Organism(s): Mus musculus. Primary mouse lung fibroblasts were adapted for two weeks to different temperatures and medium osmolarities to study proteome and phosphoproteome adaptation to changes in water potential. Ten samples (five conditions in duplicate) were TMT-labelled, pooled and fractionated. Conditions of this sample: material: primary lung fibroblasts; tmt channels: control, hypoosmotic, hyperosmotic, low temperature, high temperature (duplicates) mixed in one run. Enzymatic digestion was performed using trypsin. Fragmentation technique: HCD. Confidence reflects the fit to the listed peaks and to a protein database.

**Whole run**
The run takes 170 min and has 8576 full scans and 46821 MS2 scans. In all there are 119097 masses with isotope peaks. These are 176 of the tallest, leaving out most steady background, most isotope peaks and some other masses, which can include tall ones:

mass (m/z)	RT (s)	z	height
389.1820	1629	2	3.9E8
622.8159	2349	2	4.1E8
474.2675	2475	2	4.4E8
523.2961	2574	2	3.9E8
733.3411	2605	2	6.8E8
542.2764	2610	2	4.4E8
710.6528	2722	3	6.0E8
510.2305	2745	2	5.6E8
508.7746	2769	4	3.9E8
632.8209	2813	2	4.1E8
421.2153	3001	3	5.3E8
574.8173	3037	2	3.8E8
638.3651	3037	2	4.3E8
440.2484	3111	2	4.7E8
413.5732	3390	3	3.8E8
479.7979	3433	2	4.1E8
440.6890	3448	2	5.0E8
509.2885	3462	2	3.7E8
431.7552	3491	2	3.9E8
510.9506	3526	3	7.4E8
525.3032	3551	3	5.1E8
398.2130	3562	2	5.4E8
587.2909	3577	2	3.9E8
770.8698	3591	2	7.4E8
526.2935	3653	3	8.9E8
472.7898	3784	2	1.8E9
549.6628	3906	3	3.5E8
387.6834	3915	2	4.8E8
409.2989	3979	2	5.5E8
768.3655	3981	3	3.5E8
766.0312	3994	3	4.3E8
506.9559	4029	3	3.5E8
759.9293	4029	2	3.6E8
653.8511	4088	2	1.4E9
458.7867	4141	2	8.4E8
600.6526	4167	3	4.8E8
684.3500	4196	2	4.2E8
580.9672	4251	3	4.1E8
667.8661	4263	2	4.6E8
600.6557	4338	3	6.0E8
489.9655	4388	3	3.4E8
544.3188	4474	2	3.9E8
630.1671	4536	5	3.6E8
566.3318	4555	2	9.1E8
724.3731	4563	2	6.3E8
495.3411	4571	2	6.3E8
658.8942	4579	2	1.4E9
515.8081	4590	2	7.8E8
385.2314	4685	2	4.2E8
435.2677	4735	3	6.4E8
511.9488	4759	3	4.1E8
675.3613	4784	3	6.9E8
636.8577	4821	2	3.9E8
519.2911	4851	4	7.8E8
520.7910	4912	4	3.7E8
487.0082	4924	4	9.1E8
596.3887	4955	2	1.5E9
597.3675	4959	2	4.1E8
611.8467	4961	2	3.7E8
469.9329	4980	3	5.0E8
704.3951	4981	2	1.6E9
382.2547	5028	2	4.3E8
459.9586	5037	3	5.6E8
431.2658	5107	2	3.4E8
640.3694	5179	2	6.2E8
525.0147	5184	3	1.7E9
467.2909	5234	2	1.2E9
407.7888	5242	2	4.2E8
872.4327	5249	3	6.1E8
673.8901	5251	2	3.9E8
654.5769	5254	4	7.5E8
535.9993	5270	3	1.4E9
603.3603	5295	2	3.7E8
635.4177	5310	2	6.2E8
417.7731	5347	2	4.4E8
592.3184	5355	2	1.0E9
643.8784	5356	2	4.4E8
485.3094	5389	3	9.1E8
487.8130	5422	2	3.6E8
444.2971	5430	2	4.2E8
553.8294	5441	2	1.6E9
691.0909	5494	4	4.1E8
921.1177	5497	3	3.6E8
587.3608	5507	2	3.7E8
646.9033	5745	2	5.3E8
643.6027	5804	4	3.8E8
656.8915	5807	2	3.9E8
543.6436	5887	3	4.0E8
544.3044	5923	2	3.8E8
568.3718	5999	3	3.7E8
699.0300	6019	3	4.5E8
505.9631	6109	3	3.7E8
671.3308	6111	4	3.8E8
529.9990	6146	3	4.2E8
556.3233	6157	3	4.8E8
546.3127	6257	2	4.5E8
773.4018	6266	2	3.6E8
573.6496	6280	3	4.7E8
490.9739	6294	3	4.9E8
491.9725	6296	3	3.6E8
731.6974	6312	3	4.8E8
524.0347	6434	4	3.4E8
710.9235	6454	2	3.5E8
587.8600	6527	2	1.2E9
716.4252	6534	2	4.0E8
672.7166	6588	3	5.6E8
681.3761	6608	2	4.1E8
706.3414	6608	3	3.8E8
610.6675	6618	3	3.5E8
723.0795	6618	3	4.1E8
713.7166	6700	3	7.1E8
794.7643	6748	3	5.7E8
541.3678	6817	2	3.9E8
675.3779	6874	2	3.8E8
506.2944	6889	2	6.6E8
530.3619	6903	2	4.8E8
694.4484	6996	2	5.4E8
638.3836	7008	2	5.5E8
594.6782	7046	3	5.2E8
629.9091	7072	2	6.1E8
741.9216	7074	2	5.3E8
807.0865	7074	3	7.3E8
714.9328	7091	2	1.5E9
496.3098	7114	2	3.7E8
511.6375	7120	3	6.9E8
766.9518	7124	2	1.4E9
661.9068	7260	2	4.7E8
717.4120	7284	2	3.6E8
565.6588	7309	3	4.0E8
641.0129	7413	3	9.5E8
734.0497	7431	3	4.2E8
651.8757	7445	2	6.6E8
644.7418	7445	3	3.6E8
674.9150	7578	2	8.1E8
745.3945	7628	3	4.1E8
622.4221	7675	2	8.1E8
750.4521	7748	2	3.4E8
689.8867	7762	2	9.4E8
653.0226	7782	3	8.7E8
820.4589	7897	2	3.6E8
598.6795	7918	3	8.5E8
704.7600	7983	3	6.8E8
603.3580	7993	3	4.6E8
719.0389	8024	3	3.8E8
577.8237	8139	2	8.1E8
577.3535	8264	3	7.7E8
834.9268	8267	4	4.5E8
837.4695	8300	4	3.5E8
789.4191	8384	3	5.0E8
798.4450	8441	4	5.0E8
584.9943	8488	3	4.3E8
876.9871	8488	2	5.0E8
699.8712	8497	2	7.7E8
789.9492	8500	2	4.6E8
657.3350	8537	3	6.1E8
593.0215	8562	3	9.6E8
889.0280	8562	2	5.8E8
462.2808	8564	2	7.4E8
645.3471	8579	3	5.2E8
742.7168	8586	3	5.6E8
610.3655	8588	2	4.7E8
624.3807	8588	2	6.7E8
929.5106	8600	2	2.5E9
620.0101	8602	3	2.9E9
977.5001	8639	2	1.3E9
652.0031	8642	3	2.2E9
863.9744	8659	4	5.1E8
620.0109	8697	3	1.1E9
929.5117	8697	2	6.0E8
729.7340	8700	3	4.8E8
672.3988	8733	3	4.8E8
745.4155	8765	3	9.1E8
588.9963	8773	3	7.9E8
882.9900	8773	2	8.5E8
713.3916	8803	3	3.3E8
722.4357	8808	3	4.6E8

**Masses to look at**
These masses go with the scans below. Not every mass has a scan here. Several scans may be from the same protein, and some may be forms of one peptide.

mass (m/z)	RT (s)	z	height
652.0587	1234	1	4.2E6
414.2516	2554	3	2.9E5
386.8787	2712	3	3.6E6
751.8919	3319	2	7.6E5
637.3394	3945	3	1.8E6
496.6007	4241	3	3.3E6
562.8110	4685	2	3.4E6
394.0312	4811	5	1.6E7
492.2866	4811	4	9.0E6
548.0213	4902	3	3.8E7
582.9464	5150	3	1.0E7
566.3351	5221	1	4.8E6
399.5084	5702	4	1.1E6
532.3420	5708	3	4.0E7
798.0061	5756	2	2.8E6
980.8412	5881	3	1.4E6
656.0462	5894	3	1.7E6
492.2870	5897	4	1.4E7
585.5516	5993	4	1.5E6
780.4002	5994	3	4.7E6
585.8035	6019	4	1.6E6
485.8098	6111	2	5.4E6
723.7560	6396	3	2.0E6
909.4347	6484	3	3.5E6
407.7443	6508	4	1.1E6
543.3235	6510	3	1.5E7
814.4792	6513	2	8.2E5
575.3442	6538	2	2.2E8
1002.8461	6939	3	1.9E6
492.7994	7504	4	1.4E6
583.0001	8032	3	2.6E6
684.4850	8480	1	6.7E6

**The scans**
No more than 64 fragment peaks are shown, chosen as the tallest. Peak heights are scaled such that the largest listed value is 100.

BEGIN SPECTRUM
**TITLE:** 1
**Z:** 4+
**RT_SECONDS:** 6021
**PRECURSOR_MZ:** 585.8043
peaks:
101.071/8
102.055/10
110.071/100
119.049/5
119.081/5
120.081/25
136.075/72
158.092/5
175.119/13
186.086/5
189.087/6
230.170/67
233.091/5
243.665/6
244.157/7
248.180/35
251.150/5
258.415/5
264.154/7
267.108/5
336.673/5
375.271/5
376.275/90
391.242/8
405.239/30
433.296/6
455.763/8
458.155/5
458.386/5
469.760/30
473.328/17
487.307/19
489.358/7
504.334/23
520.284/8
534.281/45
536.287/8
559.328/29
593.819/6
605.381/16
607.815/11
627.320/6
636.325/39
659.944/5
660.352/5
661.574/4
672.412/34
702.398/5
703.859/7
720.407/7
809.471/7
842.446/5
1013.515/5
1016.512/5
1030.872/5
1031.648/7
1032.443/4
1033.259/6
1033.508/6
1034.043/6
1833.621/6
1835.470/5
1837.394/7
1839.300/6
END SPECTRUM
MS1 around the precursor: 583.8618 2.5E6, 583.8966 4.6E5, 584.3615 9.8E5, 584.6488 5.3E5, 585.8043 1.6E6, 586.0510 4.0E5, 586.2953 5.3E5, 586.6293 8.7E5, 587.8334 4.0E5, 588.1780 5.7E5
Shortlist:
  [TMT6plex]-SLELHEEFGYNADTQK[TMT6plex] with an M+1 precursor [firm, 99%]
Fragment annotation:
376.28,y1
504.33,y2
605.38,y3
720.41,y4
559.33,b3
672.41,b4
809.47,b5
405.24,b5++
469.76,b6++
534.28,b7++
607.82,b8++
636.33,b9++
487.31,y2-NH3
244.16,y2-NH3++
702.40,y4-H2O
627.32,b9-H2O++
158.09,internal-NA-CO
186.09,internal-NA
251.15,internal-LH
267.11,internal-HE
101.07,Imm-Q
102.06,Imm-E
110.07,Imm-H
120.08,Imm-F
136.08,Imm-Y
230.17,whole tag

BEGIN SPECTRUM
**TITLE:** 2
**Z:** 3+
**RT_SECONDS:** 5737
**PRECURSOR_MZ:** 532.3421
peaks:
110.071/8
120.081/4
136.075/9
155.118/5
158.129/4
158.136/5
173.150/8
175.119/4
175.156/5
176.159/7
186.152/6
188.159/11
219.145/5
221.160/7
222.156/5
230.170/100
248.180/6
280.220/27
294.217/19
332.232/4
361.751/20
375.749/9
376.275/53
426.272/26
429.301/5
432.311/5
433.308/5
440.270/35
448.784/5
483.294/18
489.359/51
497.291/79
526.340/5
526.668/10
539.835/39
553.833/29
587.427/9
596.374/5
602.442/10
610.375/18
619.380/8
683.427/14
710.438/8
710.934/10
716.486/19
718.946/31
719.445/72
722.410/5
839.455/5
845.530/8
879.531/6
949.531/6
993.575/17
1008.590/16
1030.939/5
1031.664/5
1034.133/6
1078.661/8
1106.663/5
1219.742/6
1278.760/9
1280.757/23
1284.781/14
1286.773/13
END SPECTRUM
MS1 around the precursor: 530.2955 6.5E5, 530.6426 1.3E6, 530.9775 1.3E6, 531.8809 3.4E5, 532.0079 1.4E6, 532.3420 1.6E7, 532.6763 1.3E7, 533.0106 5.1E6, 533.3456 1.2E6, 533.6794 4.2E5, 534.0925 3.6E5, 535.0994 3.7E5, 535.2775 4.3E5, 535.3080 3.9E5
Shortlist:
  [TMT6plex]-K[TMT6plex]YENILK[TMT6plex] [firm, 99%]
Fragment annotation:
376.28,y1
489.36,y2
602.44,y3
716.49,y4
845.53,y5
1008.59,y6
587.43,b1
294.22,b1++
375.75,b2++
879.53,b3
440.27,b3++
993.58,b4
497.29,b4++
1106.66,b5
553.83,b5++
1219.74,b6
610.38,b6++
1078.66,a5
526.34,parent-H2O+++
526.67,parent-NH3+++
136.08,Imm-Y
230.17,whole tag

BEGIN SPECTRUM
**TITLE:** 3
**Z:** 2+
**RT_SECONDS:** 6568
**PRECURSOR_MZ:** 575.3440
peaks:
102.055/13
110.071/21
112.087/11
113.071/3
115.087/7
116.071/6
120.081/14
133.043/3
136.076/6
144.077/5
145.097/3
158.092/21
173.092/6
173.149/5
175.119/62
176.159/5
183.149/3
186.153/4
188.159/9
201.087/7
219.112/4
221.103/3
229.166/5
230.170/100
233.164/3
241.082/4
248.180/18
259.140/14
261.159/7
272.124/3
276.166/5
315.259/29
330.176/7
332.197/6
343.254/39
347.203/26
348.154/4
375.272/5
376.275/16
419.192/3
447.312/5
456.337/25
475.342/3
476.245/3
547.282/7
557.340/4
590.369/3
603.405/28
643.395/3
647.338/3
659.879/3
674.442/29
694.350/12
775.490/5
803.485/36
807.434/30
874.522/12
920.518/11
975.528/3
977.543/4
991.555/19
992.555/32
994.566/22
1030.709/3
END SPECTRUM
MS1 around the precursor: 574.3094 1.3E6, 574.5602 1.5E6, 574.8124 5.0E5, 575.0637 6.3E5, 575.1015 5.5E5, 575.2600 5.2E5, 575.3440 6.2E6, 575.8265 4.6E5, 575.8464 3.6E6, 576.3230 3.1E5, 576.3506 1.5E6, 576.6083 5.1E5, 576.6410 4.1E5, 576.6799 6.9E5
Shortlist:
  [TMT6plex]-ILFAEATR [firm, 99%]
Fragment annotation:
175.12,y1
276.17,y2
347.20,y3
476.25,y4
547.28,y5
694.35,y6
807.43,y7
343.25,b1
456.34,b2
603.41,b3
674.44,b4
803.49,b5
874.52,b6
158.09,y1-NH3
259.14,y2-NH3
330.18,y3-NH3
315.26,a1
775.49,a5
145.10,internal-AT-CO
173.09,internal-AT
201.09,internal-AE
219.11,internal-FA
233.16,internal-LF-CO
261.16,internal-LF
272.12,internal-AEA
332.20,internal-LFA
348.15,internal-FAE
419.19,internal-FAEA
102.06,Imm-E
112.09,Imm-R-NH3
120.08,Imm-F
230.17,whole tag

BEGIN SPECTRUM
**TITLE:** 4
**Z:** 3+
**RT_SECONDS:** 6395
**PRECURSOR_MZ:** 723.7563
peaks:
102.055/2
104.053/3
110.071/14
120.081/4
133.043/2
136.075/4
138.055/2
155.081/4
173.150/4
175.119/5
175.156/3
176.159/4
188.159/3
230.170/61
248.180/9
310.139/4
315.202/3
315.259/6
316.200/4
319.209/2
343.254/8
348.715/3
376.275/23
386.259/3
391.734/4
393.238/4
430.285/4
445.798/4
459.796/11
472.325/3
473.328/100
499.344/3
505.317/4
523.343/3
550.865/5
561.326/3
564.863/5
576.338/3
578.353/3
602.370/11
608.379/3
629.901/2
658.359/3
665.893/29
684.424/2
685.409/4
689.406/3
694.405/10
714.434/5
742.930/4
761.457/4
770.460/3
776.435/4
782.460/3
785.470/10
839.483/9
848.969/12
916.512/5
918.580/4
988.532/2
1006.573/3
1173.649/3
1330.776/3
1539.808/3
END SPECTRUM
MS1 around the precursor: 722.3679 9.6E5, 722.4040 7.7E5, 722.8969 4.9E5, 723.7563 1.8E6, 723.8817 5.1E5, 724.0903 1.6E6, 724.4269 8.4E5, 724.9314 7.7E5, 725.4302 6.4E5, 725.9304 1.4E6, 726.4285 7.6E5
Shortlist:
  [TMT6plex]-LSMK[TMT6plex]PLSDGPPDPK[TMT6plex] [firm, 99%]
Fragment annotation:
376.28,y1
473.33,y2
685.41,y4
782.46,y5
391.73,y5++
839.48,y6
343.25,b1
430.29,b2
561.33,b3
918.58,b4
459.80,b4++
564.86,b6++
608.38,b7++
1330.78,b8
665.89,b8++
694.41,b9++
742.93,b10++
848.97,b12++
315.26,a1
155.08,internal-GP
310.14,internal-PPD
576.34,internal-SMK[TMT6plex]
104.05,Imm-M
230.17,whole tag

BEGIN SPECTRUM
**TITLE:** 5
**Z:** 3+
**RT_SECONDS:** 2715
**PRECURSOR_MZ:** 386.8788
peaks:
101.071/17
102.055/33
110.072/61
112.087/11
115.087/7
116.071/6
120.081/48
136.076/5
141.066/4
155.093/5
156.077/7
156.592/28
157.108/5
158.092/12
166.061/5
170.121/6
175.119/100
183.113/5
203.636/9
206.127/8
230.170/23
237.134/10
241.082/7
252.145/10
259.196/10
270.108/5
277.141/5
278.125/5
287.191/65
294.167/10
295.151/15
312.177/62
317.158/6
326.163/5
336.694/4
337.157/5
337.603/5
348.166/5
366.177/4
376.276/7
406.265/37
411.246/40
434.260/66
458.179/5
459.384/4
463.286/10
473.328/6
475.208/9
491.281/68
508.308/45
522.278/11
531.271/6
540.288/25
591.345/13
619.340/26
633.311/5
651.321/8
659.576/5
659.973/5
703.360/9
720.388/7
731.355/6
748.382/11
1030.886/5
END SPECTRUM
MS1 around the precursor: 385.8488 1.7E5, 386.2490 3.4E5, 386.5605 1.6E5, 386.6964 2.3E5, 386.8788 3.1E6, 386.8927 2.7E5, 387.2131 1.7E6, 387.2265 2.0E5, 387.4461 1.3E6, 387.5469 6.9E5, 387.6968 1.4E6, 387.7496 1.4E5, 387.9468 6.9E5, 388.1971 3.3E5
Shortlist:
  [TMT6plex]-GFGQEVHR [firm, 99%]
Fragment annotation:
175.12,y1
312.18,y2
156.59,y2++
411.25,y3
206.13,y3++
540.29,y4
287.19,b1
434.26,b2
491.28,b3
619.34,b4
748.38,b5
157.11,y1-H2O
158.09,y1-NH3
294.17,y2-H2O
295.15,y2-NH3
522.28,y4-H2O
651.32,y5-NH3
326.16,y5-NH3++
731.36,b5-NH3
259.20,a1
406.27,a2
463.29,a3
591.35,a4
720.39,a5
237.13,internal-VH
348.17,internal-EVH-H2O
366.18,internal-EVH
101.07,Imm-Q
102.06,Imm-E
110.07,Imm-H
112.09,Imm-R-NH3
120.08,Imm-F
230.17,whole tag

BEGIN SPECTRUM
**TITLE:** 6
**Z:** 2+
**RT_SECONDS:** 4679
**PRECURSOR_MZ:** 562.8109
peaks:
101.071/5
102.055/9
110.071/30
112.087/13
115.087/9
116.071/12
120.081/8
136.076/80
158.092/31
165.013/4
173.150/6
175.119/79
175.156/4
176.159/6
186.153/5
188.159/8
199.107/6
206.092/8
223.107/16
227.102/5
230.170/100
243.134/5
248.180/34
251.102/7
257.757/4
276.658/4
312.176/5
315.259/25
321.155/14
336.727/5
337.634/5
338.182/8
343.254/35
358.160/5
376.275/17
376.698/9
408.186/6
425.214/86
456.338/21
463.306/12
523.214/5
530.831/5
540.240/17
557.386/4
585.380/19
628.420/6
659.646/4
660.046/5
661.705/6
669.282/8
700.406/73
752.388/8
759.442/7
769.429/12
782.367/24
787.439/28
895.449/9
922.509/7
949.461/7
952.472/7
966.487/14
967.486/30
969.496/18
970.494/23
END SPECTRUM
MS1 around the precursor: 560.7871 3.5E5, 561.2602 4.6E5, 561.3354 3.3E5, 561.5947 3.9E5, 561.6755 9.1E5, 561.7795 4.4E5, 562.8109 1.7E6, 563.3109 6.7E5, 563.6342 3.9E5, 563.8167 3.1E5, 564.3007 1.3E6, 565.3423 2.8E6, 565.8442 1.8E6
Shortlist:
  [TMT6plex]-ILEDSYR [firm, 99%]
Fragment annotation:
175.12,y1
338.18,y2
425.21,y3
540.24,y4
669.28,y5
782.37,y6
343.25,b1
456.34,b2
585.38,b3
700.41,b4
787.44,b5
158.09,y1-NH3
321.16,y2-NH3
408.19,y3-NH3
523.21,y4-NH3
769.43,b5-H2O
315.26,a1
557.39,a3
759.44,a5
223.11,internal-SY-CO
243.13,internal-LE
251.10,internal-SY
358.16,internal-LED
102.06,Imm-E
112.09,Imm-R-NH3
136.08,Imm-Y
230.17,whole tag

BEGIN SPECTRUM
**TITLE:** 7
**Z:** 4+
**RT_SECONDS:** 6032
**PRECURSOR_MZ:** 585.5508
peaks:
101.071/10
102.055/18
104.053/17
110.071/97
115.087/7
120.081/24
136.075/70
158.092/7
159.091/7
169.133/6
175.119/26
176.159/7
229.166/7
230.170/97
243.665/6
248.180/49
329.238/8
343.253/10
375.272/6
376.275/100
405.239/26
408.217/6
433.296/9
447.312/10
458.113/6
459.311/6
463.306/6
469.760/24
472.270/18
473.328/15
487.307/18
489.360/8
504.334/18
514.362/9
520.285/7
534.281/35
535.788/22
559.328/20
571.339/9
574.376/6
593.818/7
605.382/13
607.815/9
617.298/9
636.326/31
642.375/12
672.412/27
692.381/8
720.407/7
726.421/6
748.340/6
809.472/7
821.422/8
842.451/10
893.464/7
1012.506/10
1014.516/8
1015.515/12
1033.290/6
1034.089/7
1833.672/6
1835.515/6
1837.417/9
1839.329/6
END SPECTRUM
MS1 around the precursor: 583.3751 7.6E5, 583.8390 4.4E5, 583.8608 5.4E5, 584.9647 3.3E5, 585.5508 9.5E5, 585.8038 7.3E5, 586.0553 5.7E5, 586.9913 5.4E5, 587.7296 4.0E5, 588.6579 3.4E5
Shortlist:
  [TMT6plex]-SLELHEEFGYNADTQK[TMT6plex] [firm, 99%]
Fragment annotation:
376.28,y1
504.33,y2
605.38,y3
720.41,y4
559.33,b3
672.41,b4
809.47,b5
405.24,b5++
469.76,b6++
534.28,b7++
607.82,b8++
636.33,b9++
487.31,y2-NH3
101.07,Imm-Q
102.06,Imm-E
110.07,Imm-H
120.08,Imm-F
136.08,Imm-Y
230.17,whole tag

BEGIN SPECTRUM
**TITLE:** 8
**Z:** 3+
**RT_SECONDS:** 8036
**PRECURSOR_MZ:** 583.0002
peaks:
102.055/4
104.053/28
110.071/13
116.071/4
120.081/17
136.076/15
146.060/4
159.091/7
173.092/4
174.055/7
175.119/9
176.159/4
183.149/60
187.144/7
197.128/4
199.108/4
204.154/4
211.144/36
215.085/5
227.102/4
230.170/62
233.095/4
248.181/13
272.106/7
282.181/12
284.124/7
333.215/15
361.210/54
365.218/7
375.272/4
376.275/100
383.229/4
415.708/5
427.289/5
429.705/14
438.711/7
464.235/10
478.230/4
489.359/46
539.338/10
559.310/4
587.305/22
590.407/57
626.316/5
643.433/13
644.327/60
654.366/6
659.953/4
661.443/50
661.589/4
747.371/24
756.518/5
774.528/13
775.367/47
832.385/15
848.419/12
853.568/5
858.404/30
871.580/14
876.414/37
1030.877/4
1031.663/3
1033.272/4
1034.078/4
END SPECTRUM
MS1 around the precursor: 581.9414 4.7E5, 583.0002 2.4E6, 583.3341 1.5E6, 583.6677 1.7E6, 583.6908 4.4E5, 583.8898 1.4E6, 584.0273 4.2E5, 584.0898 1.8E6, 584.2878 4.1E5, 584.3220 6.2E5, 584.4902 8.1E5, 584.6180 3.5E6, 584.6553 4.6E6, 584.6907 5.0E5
Shortlist:
  [TMT6plex]-MPEGMTPLATLK[TMT6plex] [firm, 99%]
Fragment annotation:
376.28,y1
489.36,y2
590.41,y3
661.44,y4
774.53,y5
871.58,y6
361.21,b1
587.31,b3
644.33,b4
775.37,b5
876.41,b6
643.43,y4-H2O
756.52,y5-H2O
853.57,y6-H2O
427.29,y6-H2O++
626.32,b4-H2O
858.40,b6-H2O
333.22,a1
559.31,a3
747.37,a5
848.42,a6
173.09,internal-AT
183.15,internal-PL-CO
199.11,internal-TP
211.14,internal-PL
215.09,internal-MT-H2O
227.10,internal-PE
233.10,internal-MT
282.18,internal-PLA
284.12,internal-PEG
383.23,internal-TPLA
102.06,Imm-E
104.05,Imm-M
230.17,whole tag

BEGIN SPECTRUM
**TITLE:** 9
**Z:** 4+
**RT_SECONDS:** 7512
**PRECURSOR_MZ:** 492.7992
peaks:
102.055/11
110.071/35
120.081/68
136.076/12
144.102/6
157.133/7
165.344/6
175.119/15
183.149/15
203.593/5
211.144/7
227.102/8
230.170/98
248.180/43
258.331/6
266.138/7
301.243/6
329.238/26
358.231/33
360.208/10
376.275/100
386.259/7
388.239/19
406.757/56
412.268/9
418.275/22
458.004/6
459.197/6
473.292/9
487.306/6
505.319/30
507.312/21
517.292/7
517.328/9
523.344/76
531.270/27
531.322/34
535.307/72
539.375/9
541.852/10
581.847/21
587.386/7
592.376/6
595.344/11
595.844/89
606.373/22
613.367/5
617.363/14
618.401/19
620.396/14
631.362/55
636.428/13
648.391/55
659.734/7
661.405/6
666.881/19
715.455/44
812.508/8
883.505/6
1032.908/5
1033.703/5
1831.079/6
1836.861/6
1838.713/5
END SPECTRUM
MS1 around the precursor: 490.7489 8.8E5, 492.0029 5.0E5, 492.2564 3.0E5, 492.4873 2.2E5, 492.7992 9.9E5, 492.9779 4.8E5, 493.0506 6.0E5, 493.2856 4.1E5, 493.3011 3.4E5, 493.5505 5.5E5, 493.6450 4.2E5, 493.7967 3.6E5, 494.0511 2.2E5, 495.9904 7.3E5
Shortlist:
  [TMT6plex]-FK[TMT6plex]TPEEAALFK[TMT6plex] [firm, 99%]
Fragment annotation:
376.28,y1
523.34,y2
636.43,y3
418.28,b3++
531.32,b5++
595.84,b6++
631.36,b7++
666.88,b8++
102.06,Imm-E
120.08,Imm-F
230.17,whole tag

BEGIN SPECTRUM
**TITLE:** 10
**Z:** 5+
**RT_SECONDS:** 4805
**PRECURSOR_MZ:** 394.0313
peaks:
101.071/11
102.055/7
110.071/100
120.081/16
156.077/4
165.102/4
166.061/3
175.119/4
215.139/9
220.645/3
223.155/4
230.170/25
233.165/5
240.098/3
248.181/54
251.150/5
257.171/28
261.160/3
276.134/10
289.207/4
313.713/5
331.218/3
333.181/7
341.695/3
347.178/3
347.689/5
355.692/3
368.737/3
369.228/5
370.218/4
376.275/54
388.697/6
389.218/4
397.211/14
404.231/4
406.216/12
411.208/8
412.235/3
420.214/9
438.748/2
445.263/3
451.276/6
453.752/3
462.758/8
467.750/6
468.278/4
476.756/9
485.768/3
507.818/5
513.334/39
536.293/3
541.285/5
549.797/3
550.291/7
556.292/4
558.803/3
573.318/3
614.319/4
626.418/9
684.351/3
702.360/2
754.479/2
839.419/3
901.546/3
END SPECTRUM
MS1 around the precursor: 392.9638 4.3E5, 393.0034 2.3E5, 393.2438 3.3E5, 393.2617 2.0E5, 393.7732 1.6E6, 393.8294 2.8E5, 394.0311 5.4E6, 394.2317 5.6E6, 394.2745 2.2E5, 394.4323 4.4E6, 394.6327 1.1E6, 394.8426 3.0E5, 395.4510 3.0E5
Shortlist:
  [TMT6plex]-IEQSQHLFQIHK[TMT6plex] [firm, 99%]
Fragment annotation:
376.28,y1
513.33,y2
257.17,y2++
626.42,y3
313.71,y3++
754.48,y4
901.55,y5
451.28,y5++
507.82,y6++
476.76,b6++
369.23,y4-NH3++
467.75,b6-H2O++
223.16,internal-HL-CO
233.17,internal-LF-CO
251.15,internal-HL
261.16,internal-LF
276.13,internal-FQ
389.22,internal-LFQ
101.07,Imm-Q
102.06,Imm-E
110.07,Imm-H
120.08,Imm-F
230.17,whole tag

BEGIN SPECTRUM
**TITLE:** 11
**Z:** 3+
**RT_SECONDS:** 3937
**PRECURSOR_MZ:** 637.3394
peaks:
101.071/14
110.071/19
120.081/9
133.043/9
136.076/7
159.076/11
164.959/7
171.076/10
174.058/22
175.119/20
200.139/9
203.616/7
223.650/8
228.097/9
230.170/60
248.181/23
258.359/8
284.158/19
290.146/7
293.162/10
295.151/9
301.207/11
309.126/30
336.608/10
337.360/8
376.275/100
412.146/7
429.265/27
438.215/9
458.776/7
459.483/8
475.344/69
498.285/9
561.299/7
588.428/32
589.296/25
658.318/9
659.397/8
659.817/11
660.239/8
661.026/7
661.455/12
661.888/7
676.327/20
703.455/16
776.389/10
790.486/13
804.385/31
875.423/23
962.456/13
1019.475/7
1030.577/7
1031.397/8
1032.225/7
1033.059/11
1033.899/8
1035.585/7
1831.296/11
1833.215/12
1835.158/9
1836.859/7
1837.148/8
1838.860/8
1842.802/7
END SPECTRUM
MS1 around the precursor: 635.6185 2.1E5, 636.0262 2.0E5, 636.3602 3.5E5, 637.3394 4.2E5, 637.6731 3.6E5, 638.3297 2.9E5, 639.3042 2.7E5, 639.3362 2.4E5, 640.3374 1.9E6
Shortlist:
  [TMT6plex]-AQC[Carbamidomethyl]SQASGTSDLVK[TMT6plex] [firm, 99%]
Fragment annotation:
376.28,y1
475.34,y2
588.43,y3
703.46,y4
790.49,y5
1035.59,y8
301.21,b1
429.27,b2
589.30,b3
676.33,b4
804.39,b5
875.42,b6
962.46,b7
1019.48,b8
658.32,b4-H2O
561.30,a3
776.39,a5
159.08,internal-AS
101.07,Imm-Q
133.04,Imm-C(cam)
230.17,whole tag

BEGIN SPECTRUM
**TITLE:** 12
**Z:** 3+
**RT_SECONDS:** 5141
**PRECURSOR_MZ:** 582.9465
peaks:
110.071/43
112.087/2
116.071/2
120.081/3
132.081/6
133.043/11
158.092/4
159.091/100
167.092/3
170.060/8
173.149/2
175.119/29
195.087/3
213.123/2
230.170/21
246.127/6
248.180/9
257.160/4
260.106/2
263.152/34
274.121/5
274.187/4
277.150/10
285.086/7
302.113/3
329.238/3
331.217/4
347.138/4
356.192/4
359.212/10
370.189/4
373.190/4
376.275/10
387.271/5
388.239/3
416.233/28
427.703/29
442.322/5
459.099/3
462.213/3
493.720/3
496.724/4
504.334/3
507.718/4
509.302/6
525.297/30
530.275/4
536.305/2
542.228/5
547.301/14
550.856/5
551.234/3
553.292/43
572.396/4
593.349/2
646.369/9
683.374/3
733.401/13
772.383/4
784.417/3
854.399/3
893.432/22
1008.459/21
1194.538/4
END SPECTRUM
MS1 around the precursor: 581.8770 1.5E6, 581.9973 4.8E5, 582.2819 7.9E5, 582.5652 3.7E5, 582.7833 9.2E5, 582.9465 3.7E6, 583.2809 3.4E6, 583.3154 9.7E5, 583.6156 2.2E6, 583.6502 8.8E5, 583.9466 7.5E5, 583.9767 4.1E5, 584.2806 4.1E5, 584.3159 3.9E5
Shortlist:
  [TMT6plex]-EGHWDC[Carbamidomethyl]SVC[Carbamidomethyl]LVR [firm, 99%]
Fragment annotation:
175.12,y1
274.19,y2
387.27,y3
547.30,y4
646.37,y5
733.40,y6
893.43,y7
1008.46,y8
1194.54,y9
359.21,b1
416.23,b2
553.29,b3
277.15,b3++
370.19,b4++
854.40,b5
427.70,b5++
507.72,b6++
551.23,b7++
158.09,y1-NH3
257.16,y2-NH3
530.28,y4-NH3
542.23,b7-H2O++
331.22,a1
388.24,a2
525.30,a3
167.09,internal-GH-CO
195.09,internal-GH
246.13,internal-C[Carbamidomethyl]L-CO
260.11,internal-VC[Carbamidomethyl]
274.12,internal-C[Carbamidomethyl]L
302.11,internal-WD
347.14,internal-C[Carbamidomethyl]SV
373.19,internal-VC[Carbamidomethyl]L
110.07,Imm-H
112.09,Imm-R-NH3
133.04,Imm-C(cam)
159.09,Imm-W
230.17,whole tag

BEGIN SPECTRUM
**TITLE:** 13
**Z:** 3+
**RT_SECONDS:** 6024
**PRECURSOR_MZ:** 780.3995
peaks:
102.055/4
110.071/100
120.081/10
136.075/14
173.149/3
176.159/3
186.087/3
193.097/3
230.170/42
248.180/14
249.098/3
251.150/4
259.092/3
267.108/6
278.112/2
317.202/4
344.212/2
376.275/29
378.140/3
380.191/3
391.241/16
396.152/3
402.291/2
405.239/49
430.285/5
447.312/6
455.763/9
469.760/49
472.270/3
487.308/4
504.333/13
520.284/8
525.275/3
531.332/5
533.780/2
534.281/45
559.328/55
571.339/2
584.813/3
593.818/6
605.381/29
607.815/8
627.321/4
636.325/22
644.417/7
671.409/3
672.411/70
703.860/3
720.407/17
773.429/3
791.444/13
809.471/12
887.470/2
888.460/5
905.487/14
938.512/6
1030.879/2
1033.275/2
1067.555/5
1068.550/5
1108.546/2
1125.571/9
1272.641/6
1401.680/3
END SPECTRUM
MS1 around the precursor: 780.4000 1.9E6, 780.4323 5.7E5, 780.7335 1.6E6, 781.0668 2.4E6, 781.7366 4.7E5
The same neutral mass as scan 7, in a different charge state and at about the same time. Recurring here: that scan's b6++, b7++, b8++, b9++, y1, y2, y3 and y4.
Shortlist:
  [TMT6plex]-SLELHEEFGYNADTQK[TMT6plex] [firm, 99%]
Fragment annotation:
376.28,y1
504.33,y2
605.38,y3
720.41,y4
791.44,y5
905.49,y6
1068.55,y7
1125.57,y8
1272.64,y9
1401.68,y10
317.20,b1
430.29,b2
559.33,b3
672.41,b4
809.47,b5
405.24,b5++
938.51,b6
469.76,b6++
1067.56,b7
534.28,b7++
607.82,b8++
636.33,b9++
487.31,y2-NH3
773.43,y5-H2O
887.47,y6-H2O
888.46,y6-NH3
1108.55,y8-NH3
525.28,b7-H2O++
627.32,b9-H2O++
402.29,a2
531.33,a3
644.42,a4
186.09,internal-NA
249.10,internal-HE-H2O
251.15,internal-LH
259.09,internal-EE
267.11,internal-HE
278.11,internal-YN
378.14,internal-HEE-H2O
380.19,internal-ELH
396.15,internal-HEE
102.06,Imm-E
110.07,Imm-H
120.08,Imm-F
136.08,Imm-Y
230.17,whole tag

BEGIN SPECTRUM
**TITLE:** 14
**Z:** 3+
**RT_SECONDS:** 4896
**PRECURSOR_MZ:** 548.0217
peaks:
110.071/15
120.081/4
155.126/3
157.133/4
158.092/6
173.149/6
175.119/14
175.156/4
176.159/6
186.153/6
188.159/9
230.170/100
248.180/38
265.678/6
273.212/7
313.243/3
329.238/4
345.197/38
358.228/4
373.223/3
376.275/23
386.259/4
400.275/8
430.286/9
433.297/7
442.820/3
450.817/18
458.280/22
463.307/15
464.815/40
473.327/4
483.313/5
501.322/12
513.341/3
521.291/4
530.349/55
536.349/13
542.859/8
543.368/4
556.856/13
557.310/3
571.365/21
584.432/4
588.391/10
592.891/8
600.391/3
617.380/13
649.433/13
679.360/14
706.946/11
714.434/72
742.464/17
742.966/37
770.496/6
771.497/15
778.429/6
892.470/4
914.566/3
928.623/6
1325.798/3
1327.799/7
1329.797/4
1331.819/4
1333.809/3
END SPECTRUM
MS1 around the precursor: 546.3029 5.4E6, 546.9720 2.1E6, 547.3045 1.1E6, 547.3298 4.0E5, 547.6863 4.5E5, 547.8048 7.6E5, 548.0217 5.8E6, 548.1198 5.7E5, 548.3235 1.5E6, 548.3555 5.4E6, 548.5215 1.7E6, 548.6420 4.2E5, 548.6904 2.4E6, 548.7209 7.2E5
Shortlist:
  [TMT6plex]-DILK[TMT6plex]PSPGK[TMT6plex] [firm, 99%]
Fragment annotation:
376.28,y1
433.30,y2
530.35,y3
265.68,y3++
617.38,y4
714.43,y5
536.35,y6++
592.89,y7++
649.43,y8++
345.20,b1
458.28,b2
571.37,b3
928.62,b4
464.82,b4++
513.34,b5++
556.86,b6++
430.29,a2
543.37,a3
584.43,internal-ILK[TMT6plex]
230.17,whole tag

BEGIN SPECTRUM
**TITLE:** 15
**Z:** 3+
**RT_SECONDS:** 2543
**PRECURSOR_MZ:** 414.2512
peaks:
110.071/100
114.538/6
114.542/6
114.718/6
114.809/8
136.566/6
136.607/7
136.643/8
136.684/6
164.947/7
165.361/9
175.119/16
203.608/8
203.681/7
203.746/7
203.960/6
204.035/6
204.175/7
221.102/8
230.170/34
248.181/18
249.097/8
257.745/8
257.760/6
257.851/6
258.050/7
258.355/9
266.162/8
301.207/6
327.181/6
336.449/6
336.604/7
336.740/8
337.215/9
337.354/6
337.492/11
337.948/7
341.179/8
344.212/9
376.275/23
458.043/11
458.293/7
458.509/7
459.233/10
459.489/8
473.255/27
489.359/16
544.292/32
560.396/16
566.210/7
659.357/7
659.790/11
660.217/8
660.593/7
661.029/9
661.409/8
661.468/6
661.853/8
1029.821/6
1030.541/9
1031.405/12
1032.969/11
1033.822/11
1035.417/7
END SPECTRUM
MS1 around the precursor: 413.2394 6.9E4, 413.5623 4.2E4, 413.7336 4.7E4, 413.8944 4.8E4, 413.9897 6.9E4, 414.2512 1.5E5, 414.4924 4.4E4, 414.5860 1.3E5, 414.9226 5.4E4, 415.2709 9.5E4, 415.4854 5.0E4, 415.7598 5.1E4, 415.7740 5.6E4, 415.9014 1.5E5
Shortlist:
  [TMT6plex]-NEAHAIK[TMT6plex] [firm, 99%]
Fragment annotation:
376.28,y1
489.36,y2
560.40,y3
344.21,b1
473.26,b2
544.29,b3
341.18,b4++
110.07,Imm-H
230.17,whole tag

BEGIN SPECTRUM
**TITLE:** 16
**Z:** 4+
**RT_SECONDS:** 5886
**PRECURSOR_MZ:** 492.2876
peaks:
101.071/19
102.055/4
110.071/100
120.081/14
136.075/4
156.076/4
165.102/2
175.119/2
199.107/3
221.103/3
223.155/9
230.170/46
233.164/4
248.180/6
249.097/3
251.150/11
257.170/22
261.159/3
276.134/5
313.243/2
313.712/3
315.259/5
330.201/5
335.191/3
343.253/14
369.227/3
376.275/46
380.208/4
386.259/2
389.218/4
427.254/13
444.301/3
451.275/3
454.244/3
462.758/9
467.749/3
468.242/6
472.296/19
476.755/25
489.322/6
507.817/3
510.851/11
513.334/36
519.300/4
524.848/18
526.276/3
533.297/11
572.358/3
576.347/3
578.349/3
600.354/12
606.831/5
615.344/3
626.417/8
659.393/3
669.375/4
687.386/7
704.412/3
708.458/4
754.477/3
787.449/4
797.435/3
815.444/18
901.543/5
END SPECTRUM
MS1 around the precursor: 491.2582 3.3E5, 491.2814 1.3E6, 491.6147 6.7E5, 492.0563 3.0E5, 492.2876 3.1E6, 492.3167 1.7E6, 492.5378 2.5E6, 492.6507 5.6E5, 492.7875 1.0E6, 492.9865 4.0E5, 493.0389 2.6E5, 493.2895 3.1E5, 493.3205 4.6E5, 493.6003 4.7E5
The same neutral mass as scan 10, at another charge, but 18 min later. Recurring here: that scan's y2, y2++, y3, y3++, y4, y5, y5++ and y6++.
Shortlist:
  [TMT6plex]-IEQSQHLFQIHK[TMT6plex] [firm, 99%]
Fragment annotation:
376.28,y1
513.33,y2
257.17,y2++
626.42,y3
313.71,y3++
754.48,y4
901.54,y5
451.28,y5++
507.82,y6++
576.35,y7++
427.25,y8+++
343.25,b1
472.30,b2
600.35,b3
687.39,b4
815.44,b5
476.76,b6++
533.30,b7++
606.83,b8++
369.23,y4-NH3++
669.38,b4-H2O
797.44,b5-H2O
467.75,b6-H2O++
468.24,b6-NH3++
315.26,a1
444.30,a2
572.36,a3
659.39,a4
787.45,a5
223.16,internal-HL-CO
233.16,internal-LF-CO
251.15,internal-HL
261.16,internal-LF
276.13,internal-FQ
389.22,internal-LFQ
526.28,internal-QHLF
101.07,Imm-Q
102.06,Imm-E
110.07,Imm-H
120.08,Imm-F
230.17,whole tag

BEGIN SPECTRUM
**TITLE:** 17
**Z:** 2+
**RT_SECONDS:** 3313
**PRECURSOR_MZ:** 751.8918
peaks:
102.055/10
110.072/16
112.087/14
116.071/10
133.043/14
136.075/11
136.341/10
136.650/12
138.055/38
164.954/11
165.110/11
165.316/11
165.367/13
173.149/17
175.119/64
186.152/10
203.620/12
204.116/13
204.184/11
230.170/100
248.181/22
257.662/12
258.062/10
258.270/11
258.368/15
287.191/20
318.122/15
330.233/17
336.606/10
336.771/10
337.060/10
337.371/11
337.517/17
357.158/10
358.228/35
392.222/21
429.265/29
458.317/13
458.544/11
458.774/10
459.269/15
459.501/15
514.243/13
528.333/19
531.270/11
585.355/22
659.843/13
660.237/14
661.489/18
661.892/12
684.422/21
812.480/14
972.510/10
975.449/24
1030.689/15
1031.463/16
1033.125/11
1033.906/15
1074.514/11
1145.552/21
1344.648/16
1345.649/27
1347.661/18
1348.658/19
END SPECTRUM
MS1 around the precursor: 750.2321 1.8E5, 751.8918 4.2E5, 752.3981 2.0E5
Shortlist:
  [TMT6plex]-QAVGVQC[Carbamidomethyl]PVC[Carbamidomethyl]R [firm, 99%]
Fragment annotation:
175.12,y1
531.27,y4
975.45,y8
1074.51,y9
1145.55,y10
358.23,b1
429.27,b2
528.33,b3
585.36,b4
684.42,b5
812.48,b6
972.51,b7
318.12,y2-NH3
514.24,y4-NH3
330.23,a1
357.16,internal-C[Carbamidomethyl]PV
112.09,Imm-R-NH3
133.04,Imm-C(cam)
230.17,whole tag

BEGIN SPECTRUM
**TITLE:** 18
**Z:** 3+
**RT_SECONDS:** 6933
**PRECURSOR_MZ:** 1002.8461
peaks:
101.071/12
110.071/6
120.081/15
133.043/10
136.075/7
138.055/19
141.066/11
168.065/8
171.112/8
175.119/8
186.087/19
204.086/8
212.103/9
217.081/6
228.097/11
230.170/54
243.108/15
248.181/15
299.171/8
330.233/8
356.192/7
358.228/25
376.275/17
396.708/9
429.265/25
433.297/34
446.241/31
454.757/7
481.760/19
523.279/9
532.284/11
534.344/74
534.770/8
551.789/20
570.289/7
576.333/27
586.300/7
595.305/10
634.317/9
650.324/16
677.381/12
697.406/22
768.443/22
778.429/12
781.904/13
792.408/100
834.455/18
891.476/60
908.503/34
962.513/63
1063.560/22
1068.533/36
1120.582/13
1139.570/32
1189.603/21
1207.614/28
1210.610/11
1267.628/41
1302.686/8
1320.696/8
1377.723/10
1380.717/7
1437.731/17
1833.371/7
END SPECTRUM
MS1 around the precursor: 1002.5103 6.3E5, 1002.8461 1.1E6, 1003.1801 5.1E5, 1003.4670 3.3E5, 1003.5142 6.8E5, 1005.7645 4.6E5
Shortlist:
  [TMT6plex]-QAFTDVATGSLGQGLGAAC[Carbamidomethyl]GM[Oxidation]AYTGK[TMT6plex] [good, 90%]
Fragment annotation:
376.28,y1
433.30,y2
534.34,y3
697.41,y4
768.44,y5
358.23,b1
429.27,b2
576.33,b3
677.38,b4
792.41,b5
891.48,b6
962.51,b7
1063.56,b8
1120.58,b9
1207.61,b10
1320.70,b11
1377.72,b12
908.50,y7-CH4SO
1068.53,y8-CH4SO
1139.57,y9-CH4SO
1210.61,y10-CH4SO
1267.63,y11-CH4SO
1380.72,y12-CH4SO
1437.73,y13-CH4SO
1189.60,b10-H2O
1302.69,b11-H2O
330.23,a1
171.11,internal-VA
186.09,internal-GQ
217.08,internal-TD
243.11,internal-GQG
299.17,internal-LGQ
356.19,internal-LGQG
101.07,Imm-Q
120.08,Imm-F
133.04,Imm-C(cam)
136.08,Imm-Y
230.17,whole tag

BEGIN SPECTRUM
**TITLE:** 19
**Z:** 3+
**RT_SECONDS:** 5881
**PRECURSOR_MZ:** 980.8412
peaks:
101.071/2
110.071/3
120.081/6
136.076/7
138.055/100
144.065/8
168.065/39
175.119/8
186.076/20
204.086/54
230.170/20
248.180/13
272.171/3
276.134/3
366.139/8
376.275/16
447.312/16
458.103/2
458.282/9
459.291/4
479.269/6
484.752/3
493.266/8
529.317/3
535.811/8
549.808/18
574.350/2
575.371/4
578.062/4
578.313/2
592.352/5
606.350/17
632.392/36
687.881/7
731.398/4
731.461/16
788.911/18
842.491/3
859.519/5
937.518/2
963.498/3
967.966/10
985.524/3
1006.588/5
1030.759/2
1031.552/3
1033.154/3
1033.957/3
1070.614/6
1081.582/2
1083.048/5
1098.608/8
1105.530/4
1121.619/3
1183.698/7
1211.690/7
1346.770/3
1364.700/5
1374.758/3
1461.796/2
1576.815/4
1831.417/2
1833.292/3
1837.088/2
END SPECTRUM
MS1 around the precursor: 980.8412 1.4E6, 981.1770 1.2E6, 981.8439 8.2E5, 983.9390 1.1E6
Shortlist:
  [TMT6plex]-TSRPENAIIYSN[Deamidated]NEDFQVGQAK[TMT6plex] [firm, 99%]
Fragment annotation:
376.28,y1
447.31,y2
575.37,y3
632.39,y4
731.46,y5
859.52,y6
1006.59,y7
1121.62,y8
1364.70,y10
574.35,b3
985.52,b7
493.27,b7++
1098.61,b8
549.81,b8++
1211.69,b9
606.35,b9++
1374.76,b10
687.88,b10++
1461.80,b11
731.40,b11++
1576.82,b12
788.91,b12++
967.97,b15++
1105.53,b17++
842.49,y6-NH3
484.75,b7-NH3++
1081.58,b8-NH3
1070.61,a8
1183.70,a9
101.07,Imm-Q
120.08,Imm-F
136.08,Imm-Y
230.17,whole tag

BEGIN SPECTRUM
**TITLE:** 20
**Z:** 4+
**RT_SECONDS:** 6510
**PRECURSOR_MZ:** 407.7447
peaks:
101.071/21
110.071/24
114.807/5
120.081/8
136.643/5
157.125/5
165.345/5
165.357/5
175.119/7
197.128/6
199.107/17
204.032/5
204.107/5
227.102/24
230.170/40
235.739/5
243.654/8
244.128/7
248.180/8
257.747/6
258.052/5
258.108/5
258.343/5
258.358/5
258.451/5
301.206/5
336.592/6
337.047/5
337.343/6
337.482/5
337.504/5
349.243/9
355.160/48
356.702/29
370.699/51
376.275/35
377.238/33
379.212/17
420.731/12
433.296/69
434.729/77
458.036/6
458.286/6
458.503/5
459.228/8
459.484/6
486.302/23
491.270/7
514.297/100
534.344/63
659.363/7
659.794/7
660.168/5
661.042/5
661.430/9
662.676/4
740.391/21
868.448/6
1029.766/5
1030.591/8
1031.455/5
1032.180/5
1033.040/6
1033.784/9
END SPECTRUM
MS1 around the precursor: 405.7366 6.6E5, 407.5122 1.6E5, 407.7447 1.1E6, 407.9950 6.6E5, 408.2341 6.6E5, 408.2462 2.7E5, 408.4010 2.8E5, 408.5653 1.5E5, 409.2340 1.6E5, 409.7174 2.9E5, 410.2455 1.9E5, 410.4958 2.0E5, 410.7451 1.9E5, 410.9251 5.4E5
Shortlist:
  [TMT6plex]-FHPEQLITGK[TMT6plex] [firm, 99%]
Fragment annotation:
376.28,y1
433.30,y2
534.34,y3
377.24,b1
514.30,b2
740.39,b4
370.70,b4++
868.45,b5
434.73,b5++
491.27,b6++
349.24,a1
486.30,a2
199.11,internal-PE-CO
227.10,internal-PE
258.11,internal-EQ
355.16,internal-PEQ
101.07,Imm-Q
110.07,Imm-H
120.08,Imm-F
230.17,whole tag

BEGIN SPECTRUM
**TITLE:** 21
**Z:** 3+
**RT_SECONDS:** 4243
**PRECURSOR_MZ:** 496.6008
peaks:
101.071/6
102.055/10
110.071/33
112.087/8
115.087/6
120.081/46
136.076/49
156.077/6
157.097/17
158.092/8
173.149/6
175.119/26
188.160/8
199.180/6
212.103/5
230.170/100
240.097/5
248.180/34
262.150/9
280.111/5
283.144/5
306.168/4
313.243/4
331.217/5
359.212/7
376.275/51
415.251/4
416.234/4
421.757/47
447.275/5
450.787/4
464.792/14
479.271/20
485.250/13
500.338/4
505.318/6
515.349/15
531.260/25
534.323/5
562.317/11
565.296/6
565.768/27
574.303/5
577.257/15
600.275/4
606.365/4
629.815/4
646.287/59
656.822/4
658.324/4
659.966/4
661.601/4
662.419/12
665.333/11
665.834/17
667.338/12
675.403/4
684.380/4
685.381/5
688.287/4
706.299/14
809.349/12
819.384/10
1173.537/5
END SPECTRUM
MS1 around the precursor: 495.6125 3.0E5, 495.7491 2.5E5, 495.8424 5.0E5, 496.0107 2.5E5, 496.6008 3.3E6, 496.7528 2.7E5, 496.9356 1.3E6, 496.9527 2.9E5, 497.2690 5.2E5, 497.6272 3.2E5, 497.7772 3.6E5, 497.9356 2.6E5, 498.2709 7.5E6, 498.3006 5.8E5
Shortlist:
  [TMT6plex]-EGDDYFRK[TMT6plex] [firm, 99%]
Fragment annotation:
376.28,y1
421.76,y4++
479.27,y5++
565.30,y7++
359.21,b1
416.23,b2
531.26,b3
646.29,b4
809.35,b5
515.35,y2-NH3
662.42,y3-NH3
331.22,a1
102.06,Imm-E
112.09,Imm-R-NH3
120.08,Imm-F
136.08,Imm-Y
230.17,whole tag

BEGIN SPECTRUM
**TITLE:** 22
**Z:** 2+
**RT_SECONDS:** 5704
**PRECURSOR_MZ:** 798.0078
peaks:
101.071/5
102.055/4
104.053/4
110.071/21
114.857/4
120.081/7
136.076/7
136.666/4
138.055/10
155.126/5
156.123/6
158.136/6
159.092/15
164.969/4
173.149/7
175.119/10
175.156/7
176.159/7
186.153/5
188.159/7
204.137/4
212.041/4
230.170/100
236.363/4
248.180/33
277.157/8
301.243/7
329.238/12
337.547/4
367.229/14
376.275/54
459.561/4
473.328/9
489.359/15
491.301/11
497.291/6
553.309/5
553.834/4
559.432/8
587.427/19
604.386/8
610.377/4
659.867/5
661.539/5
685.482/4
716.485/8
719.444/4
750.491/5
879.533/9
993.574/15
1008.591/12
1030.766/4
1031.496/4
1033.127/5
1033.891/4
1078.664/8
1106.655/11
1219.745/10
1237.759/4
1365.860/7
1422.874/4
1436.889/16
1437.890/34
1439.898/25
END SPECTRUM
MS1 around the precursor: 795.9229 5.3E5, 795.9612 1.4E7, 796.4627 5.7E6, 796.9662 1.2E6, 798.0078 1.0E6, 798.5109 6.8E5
Same neutral mass as scan 2, in a different charge state. The peaks in common include scan 2's b5, b5++, b6, b6++, y1, y2, y4 and y6.
Shortlist:
  [TMT6plex]-K[TMT6plex]YENILK[TMT6plex] [firm, 98%]
Fragment annotation:
376.28,y1
489.36,y2
716.49,y4
1008.59,y6
587.43,b1
750.49,b2
879.53,b3
993.57,b4
497.29,b4++
1106.66,b5
553.83,b5++
1219.75,b6
610.38,b6++
559.43,a1
1078.66,a5
102.06,Imm-E
136.08,Imm-Y
230.17,whole tag

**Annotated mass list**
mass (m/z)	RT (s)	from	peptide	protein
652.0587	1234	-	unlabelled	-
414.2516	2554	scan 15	[TMT6plex]-NEAHAIK[TMT6plex]	Ranbp2
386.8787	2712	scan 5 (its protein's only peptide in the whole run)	[TMT6plex]-GFGQEVHR	Scaf8 (rests on one peptide)
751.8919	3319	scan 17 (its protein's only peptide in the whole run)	[TMT6plex]-QAVGVQC[Carbamidomethyl]PVC[Carbamidomethyl]R	Rnf25 (rests on one peptide)
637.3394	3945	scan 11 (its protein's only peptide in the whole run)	[TMT6plex]-AQC[Carbamidomethyl]SQASGTSDLVK[TMT6plex]	Cwf19l2 (rests on one peptide)
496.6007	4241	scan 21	[TMT6plex]-EGDDYFRK[TMT6plex]	Rhpn2
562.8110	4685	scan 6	[TMT6plex]-ILEDSYR	Nedd4
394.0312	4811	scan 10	[TMT6plex]-IEQSQHLFQIHK[TMT6plex]	Arfip1
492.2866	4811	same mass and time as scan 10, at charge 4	[TMT6plex]-IEQSQHLFQIHK[TMT6plex]	Arfip1
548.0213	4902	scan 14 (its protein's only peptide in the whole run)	[TMT6plex]-DILK[TMT6plex]PSPGK[TMT6plex]	Slc6a6 (rests on one peptide)
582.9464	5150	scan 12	[TMT6plex]-EGHWDC[Carbamidomethyl]SVC[Carbamidomethyl]LVR	Ranbp2
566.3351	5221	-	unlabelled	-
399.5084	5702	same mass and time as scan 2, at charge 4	[TMT6plex]-K[TMT6plex]YENILK[TMT6plex]	Arfip1
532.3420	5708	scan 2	[TMT6plex]-K[TMT6plex]YENILK[TMT6plex]	Arfip1
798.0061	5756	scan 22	[TMT6plex]-K[TMT6plex]YENILK[TMT6plex]	Arfip1
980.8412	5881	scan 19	[TMT6plex]-TSRPENAIIYSN[Deamidated]NEDFQVGQAK[TMT6plex]	Tkt
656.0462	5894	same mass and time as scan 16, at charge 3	[TMT6plex]-IEQSQHLFQIHK[TMT6plex]	Arfip1
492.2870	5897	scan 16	[TMT6plex]-IEQSQHLFQIHK[TMT6plex]	Arfip1
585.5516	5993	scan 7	[TMT6plex]-SLELHEEFGYNADTQK[TMT6plex]	Arfip1
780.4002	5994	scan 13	[TMT6plex]-SLELHEEFGYNADTQK[TMT6plex]	Arfip1
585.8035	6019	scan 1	[TMT6plex]-SLELHEEFGYNADTQK[TMT6plex] with an M+1 precursor	Arfip1
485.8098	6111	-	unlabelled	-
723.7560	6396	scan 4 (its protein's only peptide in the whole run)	[TMT6plex]-LSMK[TMT6plex]PLSDGPPDPK[TMT6plex]	Arfgef1 (rests on one peptide)
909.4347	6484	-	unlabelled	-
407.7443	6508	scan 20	[TMT6plex]-FHPEQLITGK[TMT6plex]	Tuba1a (or a close relative)
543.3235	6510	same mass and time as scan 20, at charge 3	[TMT6plex]-FHPEQLITGK[TMT6plex]	Tuba1a (or a close relative)
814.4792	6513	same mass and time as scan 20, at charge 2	[TMT6plex]-FHPEQLITGK[TMT6plex]	Tuba1a (or a close relative)
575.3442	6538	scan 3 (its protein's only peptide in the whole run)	[TMT6plex]-ILFAEATR	Psmd8 (rests on one peptide)
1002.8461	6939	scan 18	[TMT6plex]-QAFTDVATGSLGQGLGAAC[Carbamidomethyl]GM[Oxidation]AYTGK[TMT6plex]	Tkt
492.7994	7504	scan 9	[TMT6plex]-FK[TMT6plex]TPEEAALFK[TMT6plex]	Ranbp2
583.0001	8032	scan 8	[TMT6plex]-MPEGMTPLATLK[TMT6plex]	Rhpn2
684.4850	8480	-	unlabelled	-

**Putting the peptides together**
- Scans 1, 2, 7, 10, 13, 16 and 22: 3 peptides of Arfaptin-1 (Arfip1, G5E8V9). These scans cover residues 171-177, 207-222 and 290-301 of its 373 residues.
- Scans 8 and 21: 2 peptides of Rhophilin-2 (Rhpn2, Q8BWR8). These scans cover residues 16-23 and 389-400 of its 686 residues.
- Scans 9, 12 and 15: 3 peptides of E3 SUMO-protein ligase RanBP2 (Ranbp2, Q9ERU9). These scans cover residues 1279-1289, 1411-1422 and 1511-1517 of its 3053 residues.
- Scans 18 and 19: 2 peptides of Transketolase (Tkt, P40142). These scans cover residues 115-140 and 472-493 of its 623 residues.